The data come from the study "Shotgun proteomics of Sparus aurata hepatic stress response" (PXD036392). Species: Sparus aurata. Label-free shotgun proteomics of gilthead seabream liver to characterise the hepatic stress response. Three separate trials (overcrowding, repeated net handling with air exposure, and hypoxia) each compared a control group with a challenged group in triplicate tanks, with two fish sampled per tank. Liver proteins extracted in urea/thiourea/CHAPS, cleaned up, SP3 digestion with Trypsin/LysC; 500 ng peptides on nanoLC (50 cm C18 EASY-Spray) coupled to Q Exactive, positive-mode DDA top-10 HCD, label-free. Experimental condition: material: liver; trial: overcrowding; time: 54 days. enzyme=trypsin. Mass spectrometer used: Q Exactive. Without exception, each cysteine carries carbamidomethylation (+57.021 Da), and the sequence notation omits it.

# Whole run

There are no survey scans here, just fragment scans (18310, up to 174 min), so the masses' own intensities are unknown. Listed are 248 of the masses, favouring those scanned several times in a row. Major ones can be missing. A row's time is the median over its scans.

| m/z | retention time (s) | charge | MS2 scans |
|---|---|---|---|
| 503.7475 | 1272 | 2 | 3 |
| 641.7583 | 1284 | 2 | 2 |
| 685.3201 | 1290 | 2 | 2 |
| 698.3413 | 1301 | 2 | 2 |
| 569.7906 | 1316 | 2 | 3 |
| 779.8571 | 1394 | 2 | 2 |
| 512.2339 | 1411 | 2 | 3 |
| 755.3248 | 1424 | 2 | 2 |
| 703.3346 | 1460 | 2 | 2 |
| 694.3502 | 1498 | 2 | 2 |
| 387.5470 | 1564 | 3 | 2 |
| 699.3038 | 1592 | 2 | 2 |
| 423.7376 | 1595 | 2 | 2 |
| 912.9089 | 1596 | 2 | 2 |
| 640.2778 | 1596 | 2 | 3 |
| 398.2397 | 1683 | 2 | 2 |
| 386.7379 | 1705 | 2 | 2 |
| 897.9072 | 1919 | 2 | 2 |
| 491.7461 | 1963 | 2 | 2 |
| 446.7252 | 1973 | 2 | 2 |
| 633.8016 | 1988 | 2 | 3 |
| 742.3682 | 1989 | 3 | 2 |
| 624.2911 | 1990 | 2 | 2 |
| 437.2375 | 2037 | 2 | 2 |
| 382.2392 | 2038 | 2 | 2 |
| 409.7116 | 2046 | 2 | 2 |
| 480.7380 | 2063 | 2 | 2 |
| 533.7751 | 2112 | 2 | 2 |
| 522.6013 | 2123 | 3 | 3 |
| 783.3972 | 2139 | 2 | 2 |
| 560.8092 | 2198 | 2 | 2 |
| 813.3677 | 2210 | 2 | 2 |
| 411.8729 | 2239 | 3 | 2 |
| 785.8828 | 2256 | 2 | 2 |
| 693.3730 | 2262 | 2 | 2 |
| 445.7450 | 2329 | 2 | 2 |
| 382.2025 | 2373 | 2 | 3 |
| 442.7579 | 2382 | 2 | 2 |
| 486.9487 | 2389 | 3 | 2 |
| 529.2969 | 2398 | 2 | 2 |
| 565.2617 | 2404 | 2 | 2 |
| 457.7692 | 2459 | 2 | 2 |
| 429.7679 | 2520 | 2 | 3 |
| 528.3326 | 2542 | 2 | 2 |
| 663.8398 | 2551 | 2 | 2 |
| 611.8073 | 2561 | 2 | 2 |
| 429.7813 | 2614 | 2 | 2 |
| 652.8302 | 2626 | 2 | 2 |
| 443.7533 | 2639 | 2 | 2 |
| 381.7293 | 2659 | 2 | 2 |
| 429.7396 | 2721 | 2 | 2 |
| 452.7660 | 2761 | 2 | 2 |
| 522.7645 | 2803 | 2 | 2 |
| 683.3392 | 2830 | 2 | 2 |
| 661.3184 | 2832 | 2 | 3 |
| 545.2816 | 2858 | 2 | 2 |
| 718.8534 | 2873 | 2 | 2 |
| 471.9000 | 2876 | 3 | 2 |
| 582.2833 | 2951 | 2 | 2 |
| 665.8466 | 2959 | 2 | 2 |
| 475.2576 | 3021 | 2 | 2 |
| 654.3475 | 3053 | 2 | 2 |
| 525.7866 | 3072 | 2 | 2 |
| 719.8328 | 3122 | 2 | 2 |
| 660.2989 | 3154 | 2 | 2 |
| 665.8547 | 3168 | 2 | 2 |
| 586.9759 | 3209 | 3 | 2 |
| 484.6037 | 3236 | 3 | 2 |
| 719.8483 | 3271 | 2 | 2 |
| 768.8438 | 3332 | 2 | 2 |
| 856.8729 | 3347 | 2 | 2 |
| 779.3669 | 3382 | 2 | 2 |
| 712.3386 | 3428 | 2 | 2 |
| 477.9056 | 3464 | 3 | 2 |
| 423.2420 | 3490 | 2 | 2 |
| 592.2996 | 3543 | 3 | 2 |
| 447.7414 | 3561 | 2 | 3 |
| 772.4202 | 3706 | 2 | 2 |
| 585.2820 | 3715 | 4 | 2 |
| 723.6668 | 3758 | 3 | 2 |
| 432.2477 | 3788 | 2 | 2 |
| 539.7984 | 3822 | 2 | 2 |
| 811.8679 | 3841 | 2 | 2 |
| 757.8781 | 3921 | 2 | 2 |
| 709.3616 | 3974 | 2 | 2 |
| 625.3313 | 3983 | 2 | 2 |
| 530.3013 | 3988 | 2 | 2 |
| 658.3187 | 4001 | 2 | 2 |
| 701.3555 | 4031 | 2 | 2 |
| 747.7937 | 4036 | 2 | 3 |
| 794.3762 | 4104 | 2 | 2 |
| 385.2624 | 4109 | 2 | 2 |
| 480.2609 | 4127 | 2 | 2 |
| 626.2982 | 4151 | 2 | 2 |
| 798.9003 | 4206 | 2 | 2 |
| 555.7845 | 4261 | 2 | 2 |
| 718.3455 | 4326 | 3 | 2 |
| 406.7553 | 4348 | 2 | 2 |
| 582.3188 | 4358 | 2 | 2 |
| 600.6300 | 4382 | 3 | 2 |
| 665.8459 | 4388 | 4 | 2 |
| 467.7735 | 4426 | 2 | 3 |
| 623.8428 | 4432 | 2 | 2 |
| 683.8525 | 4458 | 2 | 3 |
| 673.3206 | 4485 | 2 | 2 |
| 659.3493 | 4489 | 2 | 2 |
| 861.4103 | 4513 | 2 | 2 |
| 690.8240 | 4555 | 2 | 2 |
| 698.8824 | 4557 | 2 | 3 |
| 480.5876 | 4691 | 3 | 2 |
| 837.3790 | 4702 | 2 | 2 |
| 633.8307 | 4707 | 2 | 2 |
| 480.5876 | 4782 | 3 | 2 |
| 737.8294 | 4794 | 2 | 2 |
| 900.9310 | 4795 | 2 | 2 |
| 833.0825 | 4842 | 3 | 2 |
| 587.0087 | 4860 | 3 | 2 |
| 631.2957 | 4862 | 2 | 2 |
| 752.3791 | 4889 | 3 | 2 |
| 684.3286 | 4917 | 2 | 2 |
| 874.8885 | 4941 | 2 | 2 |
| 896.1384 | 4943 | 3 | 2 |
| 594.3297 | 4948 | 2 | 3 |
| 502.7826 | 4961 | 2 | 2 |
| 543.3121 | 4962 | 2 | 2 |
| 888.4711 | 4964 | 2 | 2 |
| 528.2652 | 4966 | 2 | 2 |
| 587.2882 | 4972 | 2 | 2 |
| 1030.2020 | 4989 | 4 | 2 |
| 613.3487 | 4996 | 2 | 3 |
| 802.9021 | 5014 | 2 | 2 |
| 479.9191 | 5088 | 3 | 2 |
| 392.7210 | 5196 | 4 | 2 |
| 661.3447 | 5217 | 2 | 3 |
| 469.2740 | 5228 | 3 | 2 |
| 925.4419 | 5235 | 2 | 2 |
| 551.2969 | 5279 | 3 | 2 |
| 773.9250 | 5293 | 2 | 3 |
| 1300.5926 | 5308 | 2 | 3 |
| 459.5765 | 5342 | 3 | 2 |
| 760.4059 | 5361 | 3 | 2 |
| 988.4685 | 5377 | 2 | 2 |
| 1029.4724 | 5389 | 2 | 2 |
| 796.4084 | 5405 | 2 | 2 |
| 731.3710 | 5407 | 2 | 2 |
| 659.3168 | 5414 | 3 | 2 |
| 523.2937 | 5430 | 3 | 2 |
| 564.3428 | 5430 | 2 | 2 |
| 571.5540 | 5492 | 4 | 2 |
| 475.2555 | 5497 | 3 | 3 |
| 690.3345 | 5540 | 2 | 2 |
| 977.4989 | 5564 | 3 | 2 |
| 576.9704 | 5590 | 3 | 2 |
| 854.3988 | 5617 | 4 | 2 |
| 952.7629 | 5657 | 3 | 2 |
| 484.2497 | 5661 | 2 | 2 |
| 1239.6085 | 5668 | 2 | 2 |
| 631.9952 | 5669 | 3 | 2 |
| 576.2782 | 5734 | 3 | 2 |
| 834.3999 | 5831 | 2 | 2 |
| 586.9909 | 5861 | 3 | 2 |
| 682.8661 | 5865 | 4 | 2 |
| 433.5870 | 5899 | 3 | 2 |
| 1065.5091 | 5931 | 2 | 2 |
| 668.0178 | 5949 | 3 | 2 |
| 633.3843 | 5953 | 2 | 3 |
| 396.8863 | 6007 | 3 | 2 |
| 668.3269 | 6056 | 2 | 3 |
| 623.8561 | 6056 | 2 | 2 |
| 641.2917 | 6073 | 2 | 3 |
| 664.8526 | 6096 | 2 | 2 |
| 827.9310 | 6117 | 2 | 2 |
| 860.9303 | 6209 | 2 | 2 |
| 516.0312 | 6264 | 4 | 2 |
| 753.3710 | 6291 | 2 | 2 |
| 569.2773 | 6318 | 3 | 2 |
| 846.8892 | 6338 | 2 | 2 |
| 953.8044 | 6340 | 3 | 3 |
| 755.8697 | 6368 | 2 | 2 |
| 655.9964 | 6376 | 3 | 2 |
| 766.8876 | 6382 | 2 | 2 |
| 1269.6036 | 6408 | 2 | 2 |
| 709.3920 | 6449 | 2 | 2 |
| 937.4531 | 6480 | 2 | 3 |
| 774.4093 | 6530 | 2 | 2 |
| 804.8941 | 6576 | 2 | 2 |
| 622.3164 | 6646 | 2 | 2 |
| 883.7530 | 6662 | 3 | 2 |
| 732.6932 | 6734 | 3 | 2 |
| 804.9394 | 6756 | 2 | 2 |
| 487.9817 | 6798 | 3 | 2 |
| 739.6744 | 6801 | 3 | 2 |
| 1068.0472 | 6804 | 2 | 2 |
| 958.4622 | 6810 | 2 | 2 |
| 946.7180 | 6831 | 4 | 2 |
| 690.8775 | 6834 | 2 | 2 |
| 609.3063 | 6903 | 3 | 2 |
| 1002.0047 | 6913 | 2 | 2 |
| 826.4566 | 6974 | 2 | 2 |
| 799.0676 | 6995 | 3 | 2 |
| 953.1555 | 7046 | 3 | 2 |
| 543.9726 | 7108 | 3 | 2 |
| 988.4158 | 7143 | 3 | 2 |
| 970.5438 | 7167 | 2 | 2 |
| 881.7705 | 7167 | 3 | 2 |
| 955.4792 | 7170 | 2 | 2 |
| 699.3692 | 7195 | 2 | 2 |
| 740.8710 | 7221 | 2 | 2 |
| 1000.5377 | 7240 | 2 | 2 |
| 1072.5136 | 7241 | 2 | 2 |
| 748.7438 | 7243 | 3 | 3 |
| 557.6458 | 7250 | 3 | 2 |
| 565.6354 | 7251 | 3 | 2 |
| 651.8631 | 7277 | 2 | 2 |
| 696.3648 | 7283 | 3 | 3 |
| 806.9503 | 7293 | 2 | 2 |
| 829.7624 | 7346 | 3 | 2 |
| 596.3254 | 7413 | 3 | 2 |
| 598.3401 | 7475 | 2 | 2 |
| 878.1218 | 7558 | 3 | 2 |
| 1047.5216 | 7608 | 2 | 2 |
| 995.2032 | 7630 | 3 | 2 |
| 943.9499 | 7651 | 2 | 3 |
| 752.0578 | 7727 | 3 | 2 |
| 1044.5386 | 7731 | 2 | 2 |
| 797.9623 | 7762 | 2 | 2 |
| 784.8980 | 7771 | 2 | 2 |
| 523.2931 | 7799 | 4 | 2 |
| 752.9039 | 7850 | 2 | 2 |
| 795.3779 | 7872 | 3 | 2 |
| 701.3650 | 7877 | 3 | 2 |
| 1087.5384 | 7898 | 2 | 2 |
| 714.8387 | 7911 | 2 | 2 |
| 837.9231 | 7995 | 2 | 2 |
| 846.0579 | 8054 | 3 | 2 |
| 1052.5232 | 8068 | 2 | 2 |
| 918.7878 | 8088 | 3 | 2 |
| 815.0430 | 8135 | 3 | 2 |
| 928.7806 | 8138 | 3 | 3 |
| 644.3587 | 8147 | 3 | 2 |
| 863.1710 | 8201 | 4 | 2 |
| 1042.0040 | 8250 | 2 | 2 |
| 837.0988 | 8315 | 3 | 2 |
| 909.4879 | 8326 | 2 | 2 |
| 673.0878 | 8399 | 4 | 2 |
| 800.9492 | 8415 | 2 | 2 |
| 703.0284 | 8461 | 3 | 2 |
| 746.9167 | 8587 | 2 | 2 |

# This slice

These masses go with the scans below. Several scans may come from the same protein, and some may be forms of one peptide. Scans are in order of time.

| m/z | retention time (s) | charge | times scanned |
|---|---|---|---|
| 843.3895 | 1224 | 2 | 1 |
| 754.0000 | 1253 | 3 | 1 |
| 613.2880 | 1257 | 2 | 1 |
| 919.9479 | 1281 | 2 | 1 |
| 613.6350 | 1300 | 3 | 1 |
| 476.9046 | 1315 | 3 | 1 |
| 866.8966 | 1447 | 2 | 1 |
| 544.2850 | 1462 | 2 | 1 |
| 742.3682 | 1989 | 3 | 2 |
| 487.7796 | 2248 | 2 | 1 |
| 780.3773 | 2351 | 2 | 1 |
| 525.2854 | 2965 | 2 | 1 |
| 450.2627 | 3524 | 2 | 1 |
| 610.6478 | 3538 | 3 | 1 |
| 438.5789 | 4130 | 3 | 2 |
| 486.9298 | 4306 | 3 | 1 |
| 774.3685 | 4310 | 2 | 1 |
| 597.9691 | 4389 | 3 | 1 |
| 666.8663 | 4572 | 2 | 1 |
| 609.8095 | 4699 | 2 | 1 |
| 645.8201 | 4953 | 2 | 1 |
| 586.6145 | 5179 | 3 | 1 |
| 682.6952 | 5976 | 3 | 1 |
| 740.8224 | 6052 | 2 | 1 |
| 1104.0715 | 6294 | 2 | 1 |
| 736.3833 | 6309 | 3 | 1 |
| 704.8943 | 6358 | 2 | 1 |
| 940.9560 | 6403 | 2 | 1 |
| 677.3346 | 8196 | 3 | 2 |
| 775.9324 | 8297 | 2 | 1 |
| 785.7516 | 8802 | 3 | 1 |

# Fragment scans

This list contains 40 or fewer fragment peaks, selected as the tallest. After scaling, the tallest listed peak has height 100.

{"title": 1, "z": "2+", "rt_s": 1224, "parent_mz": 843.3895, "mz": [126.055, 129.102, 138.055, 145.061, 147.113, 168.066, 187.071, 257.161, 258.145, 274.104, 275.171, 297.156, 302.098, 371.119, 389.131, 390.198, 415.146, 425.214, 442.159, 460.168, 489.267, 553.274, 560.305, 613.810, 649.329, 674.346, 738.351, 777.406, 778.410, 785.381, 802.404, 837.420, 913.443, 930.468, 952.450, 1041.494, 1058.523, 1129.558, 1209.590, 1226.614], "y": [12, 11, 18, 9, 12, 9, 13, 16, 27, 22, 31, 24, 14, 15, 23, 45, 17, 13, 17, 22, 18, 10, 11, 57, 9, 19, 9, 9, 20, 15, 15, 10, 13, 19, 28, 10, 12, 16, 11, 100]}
Best match: SGEDAPAQQQNAVDQK
Confidence in the match: confident, 99%
Source protein: Vesicle amine transport 1 (VAT1, A0A671W5S6)
Identified fragments: 129.102 is y1-H2O, 145.061 is b2, 147.113 is y1, 187.071 is internal GE, 257.161 is y2-H2O, 258.145 is y2-NH3, 274.104 is b3, 275.171 is y2, 297.156 is internal PAQ, 302.098 is internal GED, 371.119 is b4-H2O, 389.131 is b4, 390.198 is y3, 425.214 is internal PAQQ, 442.159 is b5-H2O, 460.168 is b5, 489.267 is y4, 553.274 is internal PAQQQ, 560.305 is y5, 613.810 is y11^2+, 649.329 is y12^2+, 674.346 is y6, 785.381 is y7-NH3, 802.404 is y7, 913.443 is y8-NH3, 930.468 is y8, 1041.494 is y9-NH3, 1058.523 is y9, 1129.558 is y10, 1209.590 is y11-NH3, 1226.614 is y11

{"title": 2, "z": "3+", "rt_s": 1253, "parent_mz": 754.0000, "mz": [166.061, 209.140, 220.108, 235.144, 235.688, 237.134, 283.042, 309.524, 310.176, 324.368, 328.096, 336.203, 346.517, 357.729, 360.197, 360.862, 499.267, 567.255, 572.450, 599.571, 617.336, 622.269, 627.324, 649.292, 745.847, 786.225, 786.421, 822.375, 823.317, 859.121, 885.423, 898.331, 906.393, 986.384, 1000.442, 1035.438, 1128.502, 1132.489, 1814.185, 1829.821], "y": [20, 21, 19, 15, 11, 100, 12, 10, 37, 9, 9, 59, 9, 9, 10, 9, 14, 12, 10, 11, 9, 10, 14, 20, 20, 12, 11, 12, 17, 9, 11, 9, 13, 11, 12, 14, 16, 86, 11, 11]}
Best match: VHVYQNGSDQPEEQHSDYK
Confidence in the match: confident, 99%
Source protein: Uncharacterized LOC115589959 (LOC115589959, A0A671VAR3)
Identified fragments: 209.140 is a2, 237.134 is b2, 310.176 is y2, 336.203 is b3, 499.267 is b4, 622.269 is y10-NH3^2+, 627.324 is b5, 649.292 is y5, 885.423 is b8, 906.393 is y7, 1000.442 is b9, 1035.438 is y8, 1128.502 is b10, 1132.489 is y9

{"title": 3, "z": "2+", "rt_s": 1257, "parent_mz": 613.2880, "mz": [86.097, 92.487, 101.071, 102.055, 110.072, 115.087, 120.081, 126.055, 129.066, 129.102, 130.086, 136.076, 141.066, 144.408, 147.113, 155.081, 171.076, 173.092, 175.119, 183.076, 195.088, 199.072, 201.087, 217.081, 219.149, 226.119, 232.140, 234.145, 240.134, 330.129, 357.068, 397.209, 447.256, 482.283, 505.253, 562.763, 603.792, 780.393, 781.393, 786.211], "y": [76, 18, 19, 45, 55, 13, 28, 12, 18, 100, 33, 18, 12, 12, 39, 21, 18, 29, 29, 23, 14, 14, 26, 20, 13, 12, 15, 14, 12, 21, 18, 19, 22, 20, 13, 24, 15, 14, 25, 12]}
Best match: TDSSSHTLYSK
Confidence in the match: confident, 99%
Source protein: Transmembrane p24 trafficking protein 10 (TMED10, A0A671V0H8)
Identified fragments: 86.097 is immonium L/I, 110.072 is immonium H, 129.102 is y1-H2O, 130.086 is y1-NH3, 136.076 is immonium Y, 147.113 is y1, 199.072 is b2-H2O, 217.081 is b2, 234.145 is y2, 397.209 is y3, 505.253 is y9^2+, 562.763 is y10^2+

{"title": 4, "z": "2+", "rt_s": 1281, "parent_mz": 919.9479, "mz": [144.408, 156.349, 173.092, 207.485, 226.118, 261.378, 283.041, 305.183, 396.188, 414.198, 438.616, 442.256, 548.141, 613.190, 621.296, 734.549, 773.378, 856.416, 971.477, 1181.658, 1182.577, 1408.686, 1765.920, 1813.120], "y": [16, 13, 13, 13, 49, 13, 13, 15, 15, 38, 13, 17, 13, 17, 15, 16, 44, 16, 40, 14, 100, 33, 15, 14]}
Best match: ATATSPQPNPTPQQN[Deamidated]GTK
Confidence in the match: probable, 90%
Source protein: Translocase of outer mitochondrial membrane 34 (tomm34, A0A671URR4)
Identified fragments: 173.092 is b2, 226.118 is b3-H2O, 305.183 is y3, 414.198 is b5-H2O, 773.378 is y7, 856.416 is y8-H2O, 971.477 is y9, 1182.577 is y11

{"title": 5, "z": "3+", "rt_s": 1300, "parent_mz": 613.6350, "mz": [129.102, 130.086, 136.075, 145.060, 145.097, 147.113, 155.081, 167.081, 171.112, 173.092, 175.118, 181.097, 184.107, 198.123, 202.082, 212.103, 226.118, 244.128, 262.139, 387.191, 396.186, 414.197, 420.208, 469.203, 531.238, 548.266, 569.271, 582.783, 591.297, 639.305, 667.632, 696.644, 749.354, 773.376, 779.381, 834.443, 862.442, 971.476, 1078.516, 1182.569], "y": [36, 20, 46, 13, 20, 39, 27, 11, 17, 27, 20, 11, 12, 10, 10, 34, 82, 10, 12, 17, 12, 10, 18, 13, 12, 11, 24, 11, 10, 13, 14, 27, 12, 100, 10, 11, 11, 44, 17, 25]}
Same neutral mass as scan 4, in a different charge state and at about the same time. Shared peaks include scan 4's b2, y7, y9 and y11.
Best match: ATATSPQPNPTPQQN[Deamidated]GTK
Confidence in the match: probable, 85%
Other candidates: something else, unlikely, 15%
Source protein: Translocase of outer mitochondrial membrane 34 (tomm34, A0A671URR4)
Identified fragments: 129.102 is y1-H2O, 130.086 is y1-NH3, 145.097 is a2, 147.113 is y1, 155.081 is b2-H2O, 173.092 is b2, 184.107 is internal PN-CO, 212.103 is internal PN, 226.118 is b3-H2O, 244.128 is b3, 387.191 is y7^2+, 414.197 is b5-H2O, 420.208 is y4, 469.203 is internal PQQN[Deamidated], 531.238 is y5-NH3, 548.266 is y5, 582.783 is y11-H2O^2+, 639.305 is b7-H2O, 773.376 is y7, 971.476 is y9, 1182.569 is y11

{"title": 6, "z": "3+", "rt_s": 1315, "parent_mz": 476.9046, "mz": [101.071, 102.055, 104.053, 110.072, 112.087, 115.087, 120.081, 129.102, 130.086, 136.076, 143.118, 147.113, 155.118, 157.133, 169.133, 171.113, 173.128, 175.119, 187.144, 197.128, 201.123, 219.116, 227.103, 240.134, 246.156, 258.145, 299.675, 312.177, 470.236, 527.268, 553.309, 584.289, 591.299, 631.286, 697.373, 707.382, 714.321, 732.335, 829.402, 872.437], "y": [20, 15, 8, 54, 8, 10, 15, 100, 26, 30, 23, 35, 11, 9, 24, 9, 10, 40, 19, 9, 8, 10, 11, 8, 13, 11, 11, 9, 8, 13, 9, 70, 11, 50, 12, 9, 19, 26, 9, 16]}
Best match: IRDMDTLGSQHR
Confidence in the match: confident, 99%
Source protein: Solute carrier family 3 member 2a (LOC115589768, A0A671YZB7)
Identified fragments: 101.071 is immonium Q, 104.053 is immonium M, 110.072 is immonium H, 112.087 is immonium R-NH3, 175.119 is y1, 240.134 is internal LGS-H2O, 258.145 is internal LGS, 312.177 is y2, 527.268 is y4, 584.289 is y5, 631.286 is b5, 697.373 is y6, 714.321 is b6-H2O, 732.335 is b6

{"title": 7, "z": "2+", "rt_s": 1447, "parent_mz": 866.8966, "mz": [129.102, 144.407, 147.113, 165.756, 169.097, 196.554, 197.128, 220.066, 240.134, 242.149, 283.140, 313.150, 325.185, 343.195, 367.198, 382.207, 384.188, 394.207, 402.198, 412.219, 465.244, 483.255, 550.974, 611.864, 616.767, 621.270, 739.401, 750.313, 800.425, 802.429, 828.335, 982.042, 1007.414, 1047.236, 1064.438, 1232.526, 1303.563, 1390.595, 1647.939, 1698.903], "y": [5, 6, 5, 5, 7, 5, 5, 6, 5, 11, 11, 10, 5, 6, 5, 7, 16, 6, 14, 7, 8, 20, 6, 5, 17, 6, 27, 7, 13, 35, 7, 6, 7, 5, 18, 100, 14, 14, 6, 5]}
Best match: AAVTSAPAGGAEETDEEK
Confidence in the match: confident, 99%
Source protein: Rab GTPase-activating protein 1 (RABGAP1, A0A671XC48)
Identified fragments: 129.102 is y1-H2O, 147.113 is y1, 169.097 is internal AP, 240.134 is internal APA, 242.149 is b3, 283.140 is internal PAGG, 325.185 is b4-H2O, 343.195 is b4, 412.219 is b5-H2O, 483.255 is b6-H2O, 616.767 is y12^2+, 621.270 is y5, 750.313 is y6, 1007.414 is y9, 1064.438 is y10, 1232.526 is y12, 1303.563 is y13, 1390.595 is y14

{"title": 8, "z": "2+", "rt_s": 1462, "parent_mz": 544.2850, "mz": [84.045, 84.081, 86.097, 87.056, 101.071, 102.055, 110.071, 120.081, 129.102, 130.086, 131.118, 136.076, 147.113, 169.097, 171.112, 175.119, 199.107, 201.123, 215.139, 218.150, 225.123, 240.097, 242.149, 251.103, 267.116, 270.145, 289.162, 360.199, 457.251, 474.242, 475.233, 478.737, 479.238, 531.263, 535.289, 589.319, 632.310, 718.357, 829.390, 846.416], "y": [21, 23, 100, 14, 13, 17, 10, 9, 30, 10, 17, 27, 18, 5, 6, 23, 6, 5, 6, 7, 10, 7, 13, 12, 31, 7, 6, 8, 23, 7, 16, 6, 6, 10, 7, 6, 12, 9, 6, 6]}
Best match: IQQELEEAK
Confidence in the match: confident, 99%
Source protein: Nuclear cap binding protein subunit 1 (NCBP1, A0A671UH97)
Identified fragments: 84.045 is immonium E-H2O, 84.081 is immonium K-NH3, 86.097 is immonium L/I, 101.071 is immonium Q, 102.055 is immonium E, 129.102 is y1-H2O, 130.086 is y1-NH3, 147.113 is y1, 201.123 is y2-NH3, 218.150 is y2, 225.123 is b2-NH3, 242.149 is b2, 478.737 is y8-H2O^2+, 479.238 is y8-H2O^2+ M+1, 589.319 is y5, 718.357 is y6, 829.390 is y7-NH3, 846.416 is y7

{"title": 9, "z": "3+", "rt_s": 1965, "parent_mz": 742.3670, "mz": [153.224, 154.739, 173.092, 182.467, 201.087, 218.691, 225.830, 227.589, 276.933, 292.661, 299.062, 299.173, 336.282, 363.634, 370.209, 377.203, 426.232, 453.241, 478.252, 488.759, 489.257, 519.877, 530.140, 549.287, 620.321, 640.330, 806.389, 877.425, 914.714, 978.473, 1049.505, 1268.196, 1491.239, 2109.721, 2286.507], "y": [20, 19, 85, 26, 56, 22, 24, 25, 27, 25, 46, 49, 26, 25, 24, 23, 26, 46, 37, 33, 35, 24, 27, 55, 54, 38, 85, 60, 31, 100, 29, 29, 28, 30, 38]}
Best match: AEPPKTESPPAAATADAAATTEK
Confidence in the match: probable, 90%
Source protein: Vesicle amine transport 1 (VAT1, A0A671W5S6)
Identified fragments: 173.092 is a2, 201.087 is b2, 377.203 is y3, 478.252 is y4, 549.287 is y5, 620.321 is y6, 640.330 is internal PPKTES, 806.389 is y8, 877.425 is y9, 978.473 is y10, 1049.505 is y11

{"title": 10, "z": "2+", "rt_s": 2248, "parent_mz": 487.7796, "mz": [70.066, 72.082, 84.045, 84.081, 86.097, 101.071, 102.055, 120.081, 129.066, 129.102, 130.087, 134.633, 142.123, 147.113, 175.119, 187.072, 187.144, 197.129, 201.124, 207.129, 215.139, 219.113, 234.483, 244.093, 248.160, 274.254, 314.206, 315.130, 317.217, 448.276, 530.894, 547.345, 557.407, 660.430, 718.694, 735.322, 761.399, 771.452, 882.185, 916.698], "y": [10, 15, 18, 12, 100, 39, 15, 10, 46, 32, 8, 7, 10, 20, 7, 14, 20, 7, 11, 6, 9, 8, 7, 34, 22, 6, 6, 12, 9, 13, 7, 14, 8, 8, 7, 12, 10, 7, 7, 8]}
Best match: GADAIVTVTK
Confidence in the match: confident, 99%
Source protein: Ketimine reductase mu-crystallin (CRYM, A0A671WTW6)
Identified fragments: 72.082 is immonium V, 84.081 is immonium K-NH3, 86.097 is immonium L/I, 101.071 is a2, 129.066 is b2, 129.102 is y1-H2O, 130.087 is y1-NH3, 147.113 is y1, 187.072 is internal AD, 201.124 is internal VT, 244.093 is b3, 248.160 is y2, 314.206 is internal IVT, 315.130 is b4, 448.276 is y4, 547.345 is y5, 660.430 is y6

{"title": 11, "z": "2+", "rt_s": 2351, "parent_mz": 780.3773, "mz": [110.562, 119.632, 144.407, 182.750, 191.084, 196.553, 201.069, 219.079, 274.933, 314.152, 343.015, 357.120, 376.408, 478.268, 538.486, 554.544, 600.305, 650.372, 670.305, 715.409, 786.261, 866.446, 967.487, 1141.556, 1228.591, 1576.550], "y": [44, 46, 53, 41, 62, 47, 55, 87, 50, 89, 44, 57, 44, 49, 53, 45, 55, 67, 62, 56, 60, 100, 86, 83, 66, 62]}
Best match: MSLSSSTSETTVTTK
Confidence in the match: probable, 90%
Source protein: ADP-ribosylation factor GTPase-activating protein 3 (ARFGAP3, A0A671VU95)
Identified fragments: 191.084 is a2, 201.069 is b2-H2O, 219.079 is b2, 314.152 is b3-H2O, 650.372 is y6, 866.446 is y8, 967.487 is y9, 1141.556 is y11, 1228.591 is y12

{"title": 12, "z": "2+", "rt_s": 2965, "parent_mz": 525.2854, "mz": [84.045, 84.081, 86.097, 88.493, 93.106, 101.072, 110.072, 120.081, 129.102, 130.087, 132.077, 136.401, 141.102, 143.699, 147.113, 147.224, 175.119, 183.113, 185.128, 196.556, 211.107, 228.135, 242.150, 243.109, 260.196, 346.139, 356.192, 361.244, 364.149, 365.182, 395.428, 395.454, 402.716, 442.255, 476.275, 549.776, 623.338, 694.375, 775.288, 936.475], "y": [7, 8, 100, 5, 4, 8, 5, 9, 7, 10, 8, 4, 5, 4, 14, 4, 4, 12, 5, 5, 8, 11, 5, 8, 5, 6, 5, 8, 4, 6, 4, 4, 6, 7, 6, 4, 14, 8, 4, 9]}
Best match: INQAFDTLK
Confidence in the match: confident, 99%
Source protein: Alcohol dehydrogenase 5-like (LOC115569221, A0A671YHK2)
Identified fragments: 84.045 is immonium Q-NH3, 84.081 is immonium K-NH3, 86.097 is immonium L/I, 101.072 is immonium Q, 120.081 is immonium F, 129.102 is y1-H2O, 130.087 is y1-NH3, 147.113 is y1, 211.107 is b2-NH3, 228.135 is b2, 243.109 is internal NQ, 260.196 is y2, 346.139 is internal FDT-H2O, 356.192 is b3, 361.244 is y3, 364.149 is internal FDT, 402.716 is y7-H2O^2+, 476.275 is y4, 623.338 is y5, 694.375 is y6, 936.475 is y8

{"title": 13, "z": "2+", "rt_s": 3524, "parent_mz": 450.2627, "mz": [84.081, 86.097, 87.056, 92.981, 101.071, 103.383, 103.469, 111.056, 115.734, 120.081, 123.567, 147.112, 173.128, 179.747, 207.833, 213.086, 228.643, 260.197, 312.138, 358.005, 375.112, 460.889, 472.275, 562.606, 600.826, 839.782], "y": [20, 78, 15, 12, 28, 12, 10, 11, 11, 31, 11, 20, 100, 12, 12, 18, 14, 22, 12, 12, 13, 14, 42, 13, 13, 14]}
Best match: unknown

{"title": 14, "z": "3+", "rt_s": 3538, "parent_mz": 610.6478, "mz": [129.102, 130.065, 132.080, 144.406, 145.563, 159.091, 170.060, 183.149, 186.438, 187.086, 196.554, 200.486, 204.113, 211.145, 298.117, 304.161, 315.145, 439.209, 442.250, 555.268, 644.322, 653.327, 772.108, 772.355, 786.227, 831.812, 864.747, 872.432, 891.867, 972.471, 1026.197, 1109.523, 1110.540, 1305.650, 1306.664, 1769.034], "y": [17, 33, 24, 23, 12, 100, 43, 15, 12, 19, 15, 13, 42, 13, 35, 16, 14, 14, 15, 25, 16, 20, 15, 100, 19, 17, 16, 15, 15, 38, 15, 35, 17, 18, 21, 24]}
Best match: WQPIPVHTVPQNEER
Confidence in the match: probable, 90%
Source protein: Lysosomal acid phosphatase (ACP2, A0A671U5Z9)
Identified fragments: 159.091 is immonium W, 183.149 is internal PI-CO, 211.145 is internal PI, 298.117 is b2-NH3, 304.161 is y2, 315.145 is b2, 555.268 is y9^2+, 644.322 is y11-H2O^2+, 653.327 is y11^2+, 772.355 is y6, 972.471 is y8, 1109.523 is y9, 1305.650 is y11, 1306.664 is y11 M+1

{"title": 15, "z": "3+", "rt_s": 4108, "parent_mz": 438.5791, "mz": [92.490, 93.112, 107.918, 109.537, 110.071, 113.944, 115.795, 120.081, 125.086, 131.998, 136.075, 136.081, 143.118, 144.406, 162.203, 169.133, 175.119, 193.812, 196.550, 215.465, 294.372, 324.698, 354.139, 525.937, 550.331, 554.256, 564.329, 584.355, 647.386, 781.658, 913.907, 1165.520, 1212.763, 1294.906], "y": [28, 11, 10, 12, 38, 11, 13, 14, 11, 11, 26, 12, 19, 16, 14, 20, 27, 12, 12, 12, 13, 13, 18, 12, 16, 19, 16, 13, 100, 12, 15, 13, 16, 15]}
Best match: LSTDHIPVLYR
Confidence in the match: probable, 90%
Source protein: glutamine--fructose-6-phosphate transaminase (isomerizing) (GFPT1, A0A671UJ77)
Identified fragments: 110.071 is immonium H, 136.075 is immonium Y, 175.119 is y1, 354.139 is internal TDH, 550.331 is y4, 554.256 is b5, 647.386 is y5

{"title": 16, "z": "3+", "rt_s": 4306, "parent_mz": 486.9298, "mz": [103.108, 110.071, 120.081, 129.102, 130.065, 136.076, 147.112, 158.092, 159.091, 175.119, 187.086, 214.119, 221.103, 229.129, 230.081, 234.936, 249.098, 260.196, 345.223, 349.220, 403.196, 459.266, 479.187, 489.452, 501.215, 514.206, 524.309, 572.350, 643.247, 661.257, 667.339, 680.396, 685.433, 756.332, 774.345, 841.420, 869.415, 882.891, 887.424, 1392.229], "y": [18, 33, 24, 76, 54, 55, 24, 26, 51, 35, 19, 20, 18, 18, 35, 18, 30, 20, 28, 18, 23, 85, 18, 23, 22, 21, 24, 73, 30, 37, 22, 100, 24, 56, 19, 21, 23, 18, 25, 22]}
Best match: EMDREILINVAR
Confidence in the match: confident, 99%
Source protein: Chaperonin containing TCP1, subunit 6A (zeta 1) (CCT6B, A0A671X5C7)
Identified fragments: 158.092 is y1-NH3, 175.119 is y1, 229.129 is y2-NH3, 345.223 is y3, 459.266 is y4, 514.206 is b4-H2O, 572.350 is y5, 643.247 is b5-H2O, 661.257 is b5, 685.433 is y6, 756.332 is b6-H2O, 774.345 is b6, 869.415 is b7-H2O, 887.424 is b7

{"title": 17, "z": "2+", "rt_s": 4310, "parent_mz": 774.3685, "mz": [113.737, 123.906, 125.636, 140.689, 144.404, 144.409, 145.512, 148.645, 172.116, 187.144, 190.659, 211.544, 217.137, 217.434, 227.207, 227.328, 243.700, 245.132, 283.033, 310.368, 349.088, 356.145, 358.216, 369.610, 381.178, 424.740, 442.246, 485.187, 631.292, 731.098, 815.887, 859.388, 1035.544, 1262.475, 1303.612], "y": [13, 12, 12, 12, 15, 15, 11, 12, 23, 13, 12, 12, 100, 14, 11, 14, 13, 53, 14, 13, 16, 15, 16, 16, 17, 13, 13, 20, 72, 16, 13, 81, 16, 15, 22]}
Best match: MILTTEPMPEEEK
Confidence in the match: probable, 90%
Source protein: Vesicle amine transport 1 (VAT1, A0A671W5S6)
Identified fragments: 217.137 is a2, 245.132 is b2, 356.145 is internal PEE, 358.216 is b3, 485.187 is internal PEEE, 631.292 is y5, 859.388 is y7, 1303.612 is y11

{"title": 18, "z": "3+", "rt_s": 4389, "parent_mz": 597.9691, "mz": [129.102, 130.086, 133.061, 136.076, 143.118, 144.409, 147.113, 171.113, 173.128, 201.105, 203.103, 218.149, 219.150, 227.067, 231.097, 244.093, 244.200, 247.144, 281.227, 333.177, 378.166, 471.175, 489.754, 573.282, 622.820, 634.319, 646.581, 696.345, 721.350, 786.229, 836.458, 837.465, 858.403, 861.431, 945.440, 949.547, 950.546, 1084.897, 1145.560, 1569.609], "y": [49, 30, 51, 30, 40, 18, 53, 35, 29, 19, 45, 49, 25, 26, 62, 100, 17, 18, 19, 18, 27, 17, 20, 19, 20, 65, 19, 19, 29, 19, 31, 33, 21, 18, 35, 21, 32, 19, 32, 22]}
Best match: VATEFVSISHSPGFDAK
Confidence in the match: confident, 99%
Source protein: Caspase-3 (CASP3, A0A671YFG9)
Identified fragments: 129.102 is y1-H2O, 130.086 is y1-NH3, 143.118 is a2, 147.113 is y1, 171.113 is b2, 218.149 is y2, 333.177 is y3, 378.166 is internal TEF, 573.282 is y11^2+, 622.820 is y12^2+, 634.319 is y6, 696.345 is y13^2+, 721.350 is y7, 858.403 is y8, 945.440 is y9, 1145.560 is y11

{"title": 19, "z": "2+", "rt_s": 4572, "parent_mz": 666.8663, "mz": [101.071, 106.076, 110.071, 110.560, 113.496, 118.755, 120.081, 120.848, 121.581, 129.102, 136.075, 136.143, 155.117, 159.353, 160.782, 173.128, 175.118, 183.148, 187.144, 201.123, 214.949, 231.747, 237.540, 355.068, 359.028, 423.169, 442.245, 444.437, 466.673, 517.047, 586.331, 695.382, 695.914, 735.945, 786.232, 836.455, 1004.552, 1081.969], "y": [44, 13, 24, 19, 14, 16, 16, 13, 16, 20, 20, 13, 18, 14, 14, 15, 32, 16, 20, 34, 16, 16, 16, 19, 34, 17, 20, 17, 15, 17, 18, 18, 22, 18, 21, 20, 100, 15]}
Best match: LSQPATLNSFVR
Confidence in the match: probable, 90%
Source protein: trypsin (LOC115567117, A0A671XIK9)
Identified fragments: 101.071 is immonium Q, 120.081 is immonium F, 173.128 is a2, 175.118 is y1, 201.123 is b2, 836.455 is y7, 1004.552 is y9

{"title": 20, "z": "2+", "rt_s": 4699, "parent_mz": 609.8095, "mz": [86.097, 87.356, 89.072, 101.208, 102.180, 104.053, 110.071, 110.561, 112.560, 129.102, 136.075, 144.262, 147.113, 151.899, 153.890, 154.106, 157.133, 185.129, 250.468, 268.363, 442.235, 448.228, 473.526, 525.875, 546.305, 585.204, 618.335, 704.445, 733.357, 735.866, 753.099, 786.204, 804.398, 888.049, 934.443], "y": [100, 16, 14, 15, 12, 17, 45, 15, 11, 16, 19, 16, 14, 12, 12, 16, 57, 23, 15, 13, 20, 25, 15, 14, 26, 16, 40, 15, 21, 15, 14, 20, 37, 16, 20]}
Best match: ALTEADGLSWR
Confidence in the match: confident, 99%
Source protein: Translocase of outer mitochondrial membrane 34 (tomm34, A0A671URR4)
Identified fragments: 86.097 is immonium L/I, 157.133 is a2, 185.129 is b2, 448.228 is y3, 618.335 is y5, 733.357 is y6, 804.398 is y7

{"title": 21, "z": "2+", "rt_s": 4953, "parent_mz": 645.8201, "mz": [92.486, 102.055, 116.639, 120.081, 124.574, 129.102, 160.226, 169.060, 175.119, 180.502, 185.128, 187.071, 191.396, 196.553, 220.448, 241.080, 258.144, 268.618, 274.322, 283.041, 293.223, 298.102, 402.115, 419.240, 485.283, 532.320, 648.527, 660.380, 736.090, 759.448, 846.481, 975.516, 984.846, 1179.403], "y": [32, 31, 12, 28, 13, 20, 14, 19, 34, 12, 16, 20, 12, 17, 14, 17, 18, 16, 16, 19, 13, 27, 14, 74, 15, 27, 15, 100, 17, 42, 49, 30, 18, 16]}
Best match: EGEESVQLPFR
Confidence in the match: confident, 99%
Source protein: Uncharacterized LOC115589959 (LOC115589959, A0A671VAR3)
Identified fragments: 102.055 is a1, 120.081 is immonium F, 169.060 is b2-H2O, 175.119 is y1, 187.071 is b2, 298.102 is b3-H2O, 419.240 is y3, 532.320 is y4, 660.380 is y5, 759.448 is y6, 846.481 is y7, 975.516 is y8

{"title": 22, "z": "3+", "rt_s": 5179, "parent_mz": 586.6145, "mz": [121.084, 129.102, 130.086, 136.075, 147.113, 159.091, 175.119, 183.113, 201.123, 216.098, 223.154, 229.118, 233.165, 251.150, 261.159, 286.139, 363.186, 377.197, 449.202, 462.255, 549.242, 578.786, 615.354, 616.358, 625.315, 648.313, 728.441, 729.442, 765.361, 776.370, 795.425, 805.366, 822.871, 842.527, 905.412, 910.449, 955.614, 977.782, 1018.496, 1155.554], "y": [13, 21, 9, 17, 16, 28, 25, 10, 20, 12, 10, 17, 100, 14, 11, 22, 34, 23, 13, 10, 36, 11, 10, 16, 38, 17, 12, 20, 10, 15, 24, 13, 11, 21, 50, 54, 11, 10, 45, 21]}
Best match: IDSTWHLEQVGDAMR
Confidence in the match: confident, 99%
Source protein: Vesicle amine transport 1 (VAT1, A0A671W5S6)
Identified fragments: 159.091 is immonium W, 175.119 is y1, 201.123 is a2, 229.118 is b2, 377.197 is y3, 549.242 is y5, 648.313 is y6, 765.361 is y13^2+, 776.370 is y7, 822.871 is y14^2+, 905.412 is y8, 1018.496 is y9, 1155.554 is y10

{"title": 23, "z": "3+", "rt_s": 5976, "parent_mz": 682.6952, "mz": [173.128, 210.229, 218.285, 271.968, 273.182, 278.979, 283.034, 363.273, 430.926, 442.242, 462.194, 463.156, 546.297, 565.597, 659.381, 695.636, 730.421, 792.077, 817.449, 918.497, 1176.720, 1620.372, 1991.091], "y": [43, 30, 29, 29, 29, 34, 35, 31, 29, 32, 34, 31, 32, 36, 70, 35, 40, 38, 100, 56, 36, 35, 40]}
Best match: INKEDNVMAITSALQTAAR
Confidence in the match: probable, 90%
Source protein: Dolichyl-diphosphooligosaccharide--protein glycosyltransferase subunit 2 (RPN2, A0A671Z421)
Identified fragments: 546.297 is y5, 659.381 is y6, 730.421 is y7, 817.449 is y8, 918.497 is y9

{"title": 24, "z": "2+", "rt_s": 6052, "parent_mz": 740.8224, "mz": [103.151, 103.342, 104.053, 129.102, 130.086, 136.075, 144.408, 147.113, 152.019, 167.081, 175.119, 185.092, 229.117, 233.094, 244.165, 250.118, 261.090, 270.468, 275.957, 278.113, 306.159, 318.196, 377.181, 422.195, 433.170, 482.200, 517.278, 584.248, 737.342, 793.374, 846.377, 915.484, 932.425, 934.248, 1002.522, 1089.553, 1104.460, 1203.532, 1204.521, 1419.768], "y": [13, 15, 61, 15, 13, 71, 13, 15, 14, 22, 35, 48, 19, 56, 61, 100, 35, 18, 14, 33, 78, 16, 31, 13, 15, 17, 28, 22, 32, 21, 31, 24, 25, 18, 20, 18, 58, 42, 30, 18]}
Best match: NYVEEYVYDMR
Confidence in the match: confident, 99%
Source protein: Heat shock protein 4b (HSPA4, A0A671WZW0)
Identified fragments: 104.053 is immonium M, 136.075 is immonium Y, 175.119 is y1, 229.117 is internal VE, 250.118 is a2, 278.113 is b2, 306.159 is y2, 377.181 is b3, 584.248 is y4, 846.377 is y6, 1104.460 is y8, 1203.532 is y9

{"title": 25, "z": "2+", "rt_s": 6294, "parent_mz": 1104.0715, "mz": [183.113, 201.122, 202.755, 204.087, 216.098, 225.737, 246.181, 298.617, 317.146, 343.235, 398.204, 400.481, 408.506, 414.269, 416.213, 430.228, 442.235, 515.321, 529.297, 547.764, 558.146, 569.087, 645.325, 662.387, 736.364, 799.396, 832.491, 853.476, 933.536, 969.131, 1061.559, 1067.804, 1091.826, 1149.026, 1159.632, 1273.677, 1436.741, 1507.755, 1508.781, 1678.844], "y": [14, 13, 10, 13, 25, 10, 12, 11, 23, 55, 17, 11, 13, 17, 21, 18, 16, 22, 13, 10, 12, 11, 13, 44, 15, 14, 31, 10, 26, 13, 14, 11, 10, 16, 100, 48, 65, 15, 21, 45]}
Best match: VTTNIGNAYNPETGIFTAPVK
Confidence in the match: confident, 99%
Source protein: C1q domain-containing protein (A0A671TWC6)
Identified fragments: 183.113 is b2-H2O, 201.122 is b2, 216.098 is internal TN, 246.181 is y2, 317.146 is internal TTN, 343.235 is y3, 398.204 is b4-H2O, 414.269 is y4, 416.213 is b4, 430.228 is internal TTNI, 515.321 is y5, 529.297 is b5, 645.325 is internal PETGIF, 662.387 is y6, 832.491 is y8, 933.536 is y9, 1159.632 is y11, 1273.677 is y12, 1436.741 is y13, 1678.844 is y16

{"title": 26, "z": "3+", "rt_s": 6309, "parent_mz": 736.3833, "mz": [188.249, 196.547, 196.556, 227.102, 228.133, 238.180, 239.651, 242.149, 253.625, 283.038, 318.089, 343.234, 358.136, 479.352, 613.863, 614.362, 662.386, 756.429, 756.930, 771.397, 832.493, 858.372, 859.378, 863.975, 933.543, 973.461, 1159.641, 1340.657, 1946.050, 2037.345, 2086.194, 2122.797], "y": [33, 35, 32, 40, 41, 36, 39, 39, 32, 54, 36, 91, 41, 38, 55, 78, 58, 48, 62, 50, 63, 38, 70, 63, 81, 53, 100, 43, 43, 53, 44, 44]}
Same neutral mass as scan 25, in a different charge state and at about the same time. Shared peaks include that scan's y3, y6, y8, y9 and y11.
Best match: VTTNIGNAYNPETGIFTAPVK
Confidence in the match: probable, 90%
Source protein: C1q domain-containing protein (A0A671TWC6)
Identified fragments: 343.234 is y3, 662.386 is y6, 771.397 is b8, 832.493 is y8, 933.543 is y9, 1159.641 is y11

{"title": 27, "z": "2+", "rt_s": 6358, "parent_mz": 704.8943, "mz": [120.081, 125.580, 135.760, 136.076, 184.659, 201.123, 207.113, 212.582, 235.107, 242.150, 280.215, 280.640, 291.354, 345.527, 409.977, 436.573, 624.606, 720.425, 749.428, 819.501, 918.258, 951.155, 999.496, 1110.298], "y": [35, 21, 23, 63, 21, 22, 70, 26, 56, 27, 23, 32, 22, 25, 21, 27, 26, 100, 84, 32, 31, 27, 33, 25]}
Best match: AYLQNVPLSYLK
Confidence in the match: probable, 90%
Source protein: NADH dehydrogenase [ubiquinone] 1 alpha subcomplex subunit 10, mitochondrial (NDUFA10, A0A671Z3N4)
Identified fragments: 136.076 is immonium Y, 207.113 is a2, 235.107 is b2, 720.425 is y6, 819.501 is y7

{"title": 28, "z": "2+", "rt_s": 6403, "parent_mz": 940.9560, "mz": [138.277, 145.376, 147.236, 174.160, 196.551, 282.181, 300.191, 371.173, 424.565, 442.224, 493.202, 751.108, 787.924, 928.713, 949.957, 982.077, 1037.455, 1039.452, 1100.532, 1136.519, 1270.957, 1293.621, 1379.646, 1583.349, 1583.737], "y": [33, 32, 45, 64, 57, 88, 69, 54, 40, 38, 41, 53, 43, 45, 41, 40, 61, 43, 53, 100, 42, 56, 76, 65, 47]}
Best match: LSVMASGVVSTIQDHYSS
Confidence in the match: probable, 90%
Source protein: ADP-ribosylation factor GTPase-activating protein 3 (ARFGAP3, A0A671VU95)
Identified fragments: 282.181 is b3-H2O, 300.191 is b3, 493.202 is y4, 1037.455 is y9, 1136.519 is y10, 1379.646 is y13

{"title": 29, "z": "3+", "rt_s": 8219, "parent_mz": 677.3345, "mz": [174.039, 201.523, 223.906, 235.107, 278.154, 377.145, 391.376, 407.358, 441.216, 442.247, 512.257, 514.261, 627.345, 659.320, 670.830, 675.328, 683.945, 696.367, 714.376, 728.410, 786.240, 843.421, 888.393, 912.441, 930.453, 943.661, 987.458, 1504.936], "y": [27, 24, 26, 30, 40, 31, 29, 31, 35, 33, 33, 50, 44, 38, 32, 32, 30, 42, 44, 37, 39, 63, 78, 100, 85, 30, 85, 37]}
Best match: RLEDLSESIVNDFAYMK
Confidence in the match: confident, 99%
Source protein: Transmembrane p24 trafficking protein 10 (TMED10, A0A671V0H8)
Identified fragments: 235.107 is internal AY, 278.154 is y2, 377.145 is internal NDF, 441.216 is y3, 512.257 is y4, 514.261 is b4, 627.345 is b5, 659.320 is y5, 696.367 is b6-H2O, 714.376 is b6, 843.421 is b7, 888.393 is y7, 912.441 is b8-H2O, 930.453 is b8, 987.458 is y8

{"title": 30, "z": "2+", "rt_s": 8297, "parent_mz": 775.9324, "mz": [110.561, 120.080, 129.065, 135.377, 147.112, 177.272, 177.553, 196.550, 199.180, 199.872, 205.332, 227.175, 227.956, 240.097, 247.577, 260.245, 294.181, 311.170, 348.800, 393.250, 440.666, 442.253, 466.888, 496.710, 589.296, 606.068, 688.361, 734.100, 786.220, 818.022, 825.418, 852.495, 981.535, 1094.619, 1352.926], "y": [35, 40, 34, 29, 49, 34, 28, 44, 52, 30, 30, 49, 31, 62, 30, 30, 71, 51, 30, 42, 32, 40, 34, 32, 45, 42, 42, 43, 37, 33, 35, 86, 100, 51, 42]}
Best match: VTQQLEGAFALVFK
Confidence in the match: probable, 90%
Source protein: glutamine--fructose-6-phosphate transaminase (isomerizing) (GFPT1, A0A671UJ77)
Identified fragments: 120.080 is immonium F, 147.112 is y1, 294.181 is y2, 311.170 is b3-H2O, 393.250 is y3, 852.495 is y8, 981.535 is y9, 1094.619 is y10

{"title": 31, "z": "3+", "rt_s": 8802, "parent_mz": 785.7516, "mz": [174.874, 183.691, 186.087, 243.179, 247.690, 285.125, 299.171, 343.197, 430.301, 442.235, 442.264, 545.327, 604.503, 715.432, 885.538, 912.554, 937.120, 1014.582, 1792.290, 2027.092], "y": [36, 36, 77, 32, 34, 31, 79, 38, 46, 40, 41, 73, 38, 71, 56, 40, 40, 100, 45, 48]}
Best match: NAIEDGSVVSGAGALEVAVADALVK
Confidence in the match: probable, 90%
Source protein: Chaperonin containing TCP1, subunit 6A (zeta 1) (CCT6B, A0A671X5C7)
Identified fragments: 186.087 is b2, 299.171 is b3, 343.197 is internal GSVV, 430.301 is y4, 545.327 is y5, 715.432 is y7, 885.538 is y9, 1014.582 is y10

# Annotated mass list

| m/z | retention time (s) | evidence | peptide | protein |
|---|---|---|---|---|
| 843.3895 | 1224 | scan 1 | SGEDAPAQQQNAVDQK | VAT1 |
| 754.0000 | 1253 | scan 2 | VHVYQNGSDQPEEQHSDYK | Uncharacterized LOC115589959 (A0A671VAR3) |
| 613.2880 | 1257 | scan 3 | TDSSSHTLYSK | TMED10 |
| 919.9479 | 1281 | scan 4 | ATATSPQPNPTPQQN[Deamidated]GTK | tomm34 |
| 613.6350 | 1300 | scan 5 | ATATSPQPNPTPQQN[Deamidated]GTK | tomm34 |
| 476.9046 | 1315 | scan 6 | IRDMDTLGSQHR | Solute carrier family 3 member 2a (A0A671YZB7) |
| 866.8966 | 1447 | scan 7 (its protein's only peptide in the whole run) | AAVTSAPAGGAEETDEEK | RABGAP1 (rests on one peptide) |
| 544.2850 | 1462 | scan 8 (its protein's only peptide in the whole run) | IQQELEEAK | NCBP1 (rests on one peptide) |
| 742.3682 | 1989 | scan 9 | AEPPKTESPPAAATADAAATTEK | VAT1 |
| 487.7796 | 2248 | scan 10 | GADAIVTVTK | CRYM |
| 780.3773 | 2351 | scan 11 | MSLSSSTSETTVTTK | ARFGAP3 |
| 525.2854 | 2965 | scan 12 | INQAFDTLK | Alcohol dehydrogenase 5-like (A0A671YHK2) |
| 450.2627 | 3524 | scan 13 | unlabelled | - |
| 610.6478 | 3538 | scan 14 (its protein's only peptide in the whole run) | WQPIPVHTVPQNEER | ACP2 (rests on one peptide) |
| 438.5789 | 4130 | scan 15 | LSTDHIPVLYR | GFPT1 |
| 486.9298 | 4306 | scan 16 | EMDREILINVAR | CCT6B |
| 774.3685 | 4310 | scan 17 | MILTTEPMPEEEK | VAT1 |
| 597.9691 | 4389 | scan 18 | VATEFVSISHSPGFDAK | CASP3 |
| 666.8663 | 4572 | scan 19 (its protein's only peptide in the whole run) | LSQPATLNSFVR | trypsin (A0A671XIK9) (rests on one peptide) |
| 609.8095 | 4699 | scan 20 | ALTEADGLSWR | tomm34 |
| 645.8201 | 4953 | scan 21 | EGEESVQLPFR | Uncharacterized LOC115589959 (A0A671VAR3) |
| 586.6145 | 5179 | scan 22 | IDSTWHLEQVGDAMR | VAT1 |
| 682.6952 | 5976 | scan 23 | INKEDNVMAITSALQTAAR | RPN2 |
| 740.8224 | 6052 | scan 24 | NYVEEYVYDMR | HSPA4 |
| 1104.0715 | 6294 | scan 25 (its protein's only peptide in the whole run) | VTTNIGNAYNPETGIFTAPVK | C1q domain-containing protein (A0A671TWC6) (rests on one peptide) |
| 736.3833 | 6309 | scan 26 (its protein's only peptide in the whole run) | VTTNIGNAYNPETGIFTAPVK | C1q domain-containing protein (A0A671TWC6) (rests on one peptide) |
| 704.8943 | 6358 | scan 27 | AYLQNVPLSYLK | NDUFA10 |
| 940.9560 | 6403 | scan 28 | LSVMASGVVSTIQDHYSS | ARFGAP3 |
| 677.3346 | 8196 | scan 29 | RLEDLSESIVNDFAYMK | TMED10 |
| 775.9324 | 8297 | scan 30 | VTQQLEGAFALVFK | GFPT1 |
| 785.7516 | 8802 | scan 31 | NAIEDGSVVSGAGALEVAVADALVK | CCT6B |

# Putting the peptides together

- Scans 1, 9, 17 and 22: 4 peptides of Vesicle amine transport 1 (VAT1, A0A671W5S6). These scans cover residues 2-17, 28-50, 368-382 and 393-405 of its 467 residues.
- Scans 2 and 21: 2 peptides of Uncharacterized LOC115589959 (LOC115589959, A0A671VAR3). These scans cover residues 525-535 and 556-574 of its 764 residues.
- Scans 3 and 29: 2 peptides of Transmembrane p24 trafficking protein 10 (TMED10, A0A671V0H8). These scans cover residues 57-67 and 136-152 of its 202 residues.
- Scans 4, 5 and 20: 2 peptides of Translocase of outer mitochondrial membrane 34 (tomm34, A0A671URR4). These scans cover residues 138-148 and 169-186 of its 316 residues.
- Scans 11 and 28: 2 peptides of ADP-ribosylation factor GTPase-activating protein 3 (ARFGAP3, A0A671VU95). These scans cover residues 169-183 and 511-528 of its 528 residues.
- Scans 15 and 30: 2 peptides of glutamine--fructose-6-phosphate transaminase (isomerizing) (GFPT1, A0A671UJ77). These scans cover residues 177-190 and 217-227 of its 682 residues.
- Scans 16 and 31: 2 peptides of Chaperonin containing TCP1, subunit 6A (zeta 1) (CCT6B, A0A671X5C7). These scans cover residues 155-166 and 413-437 of its 544 residues.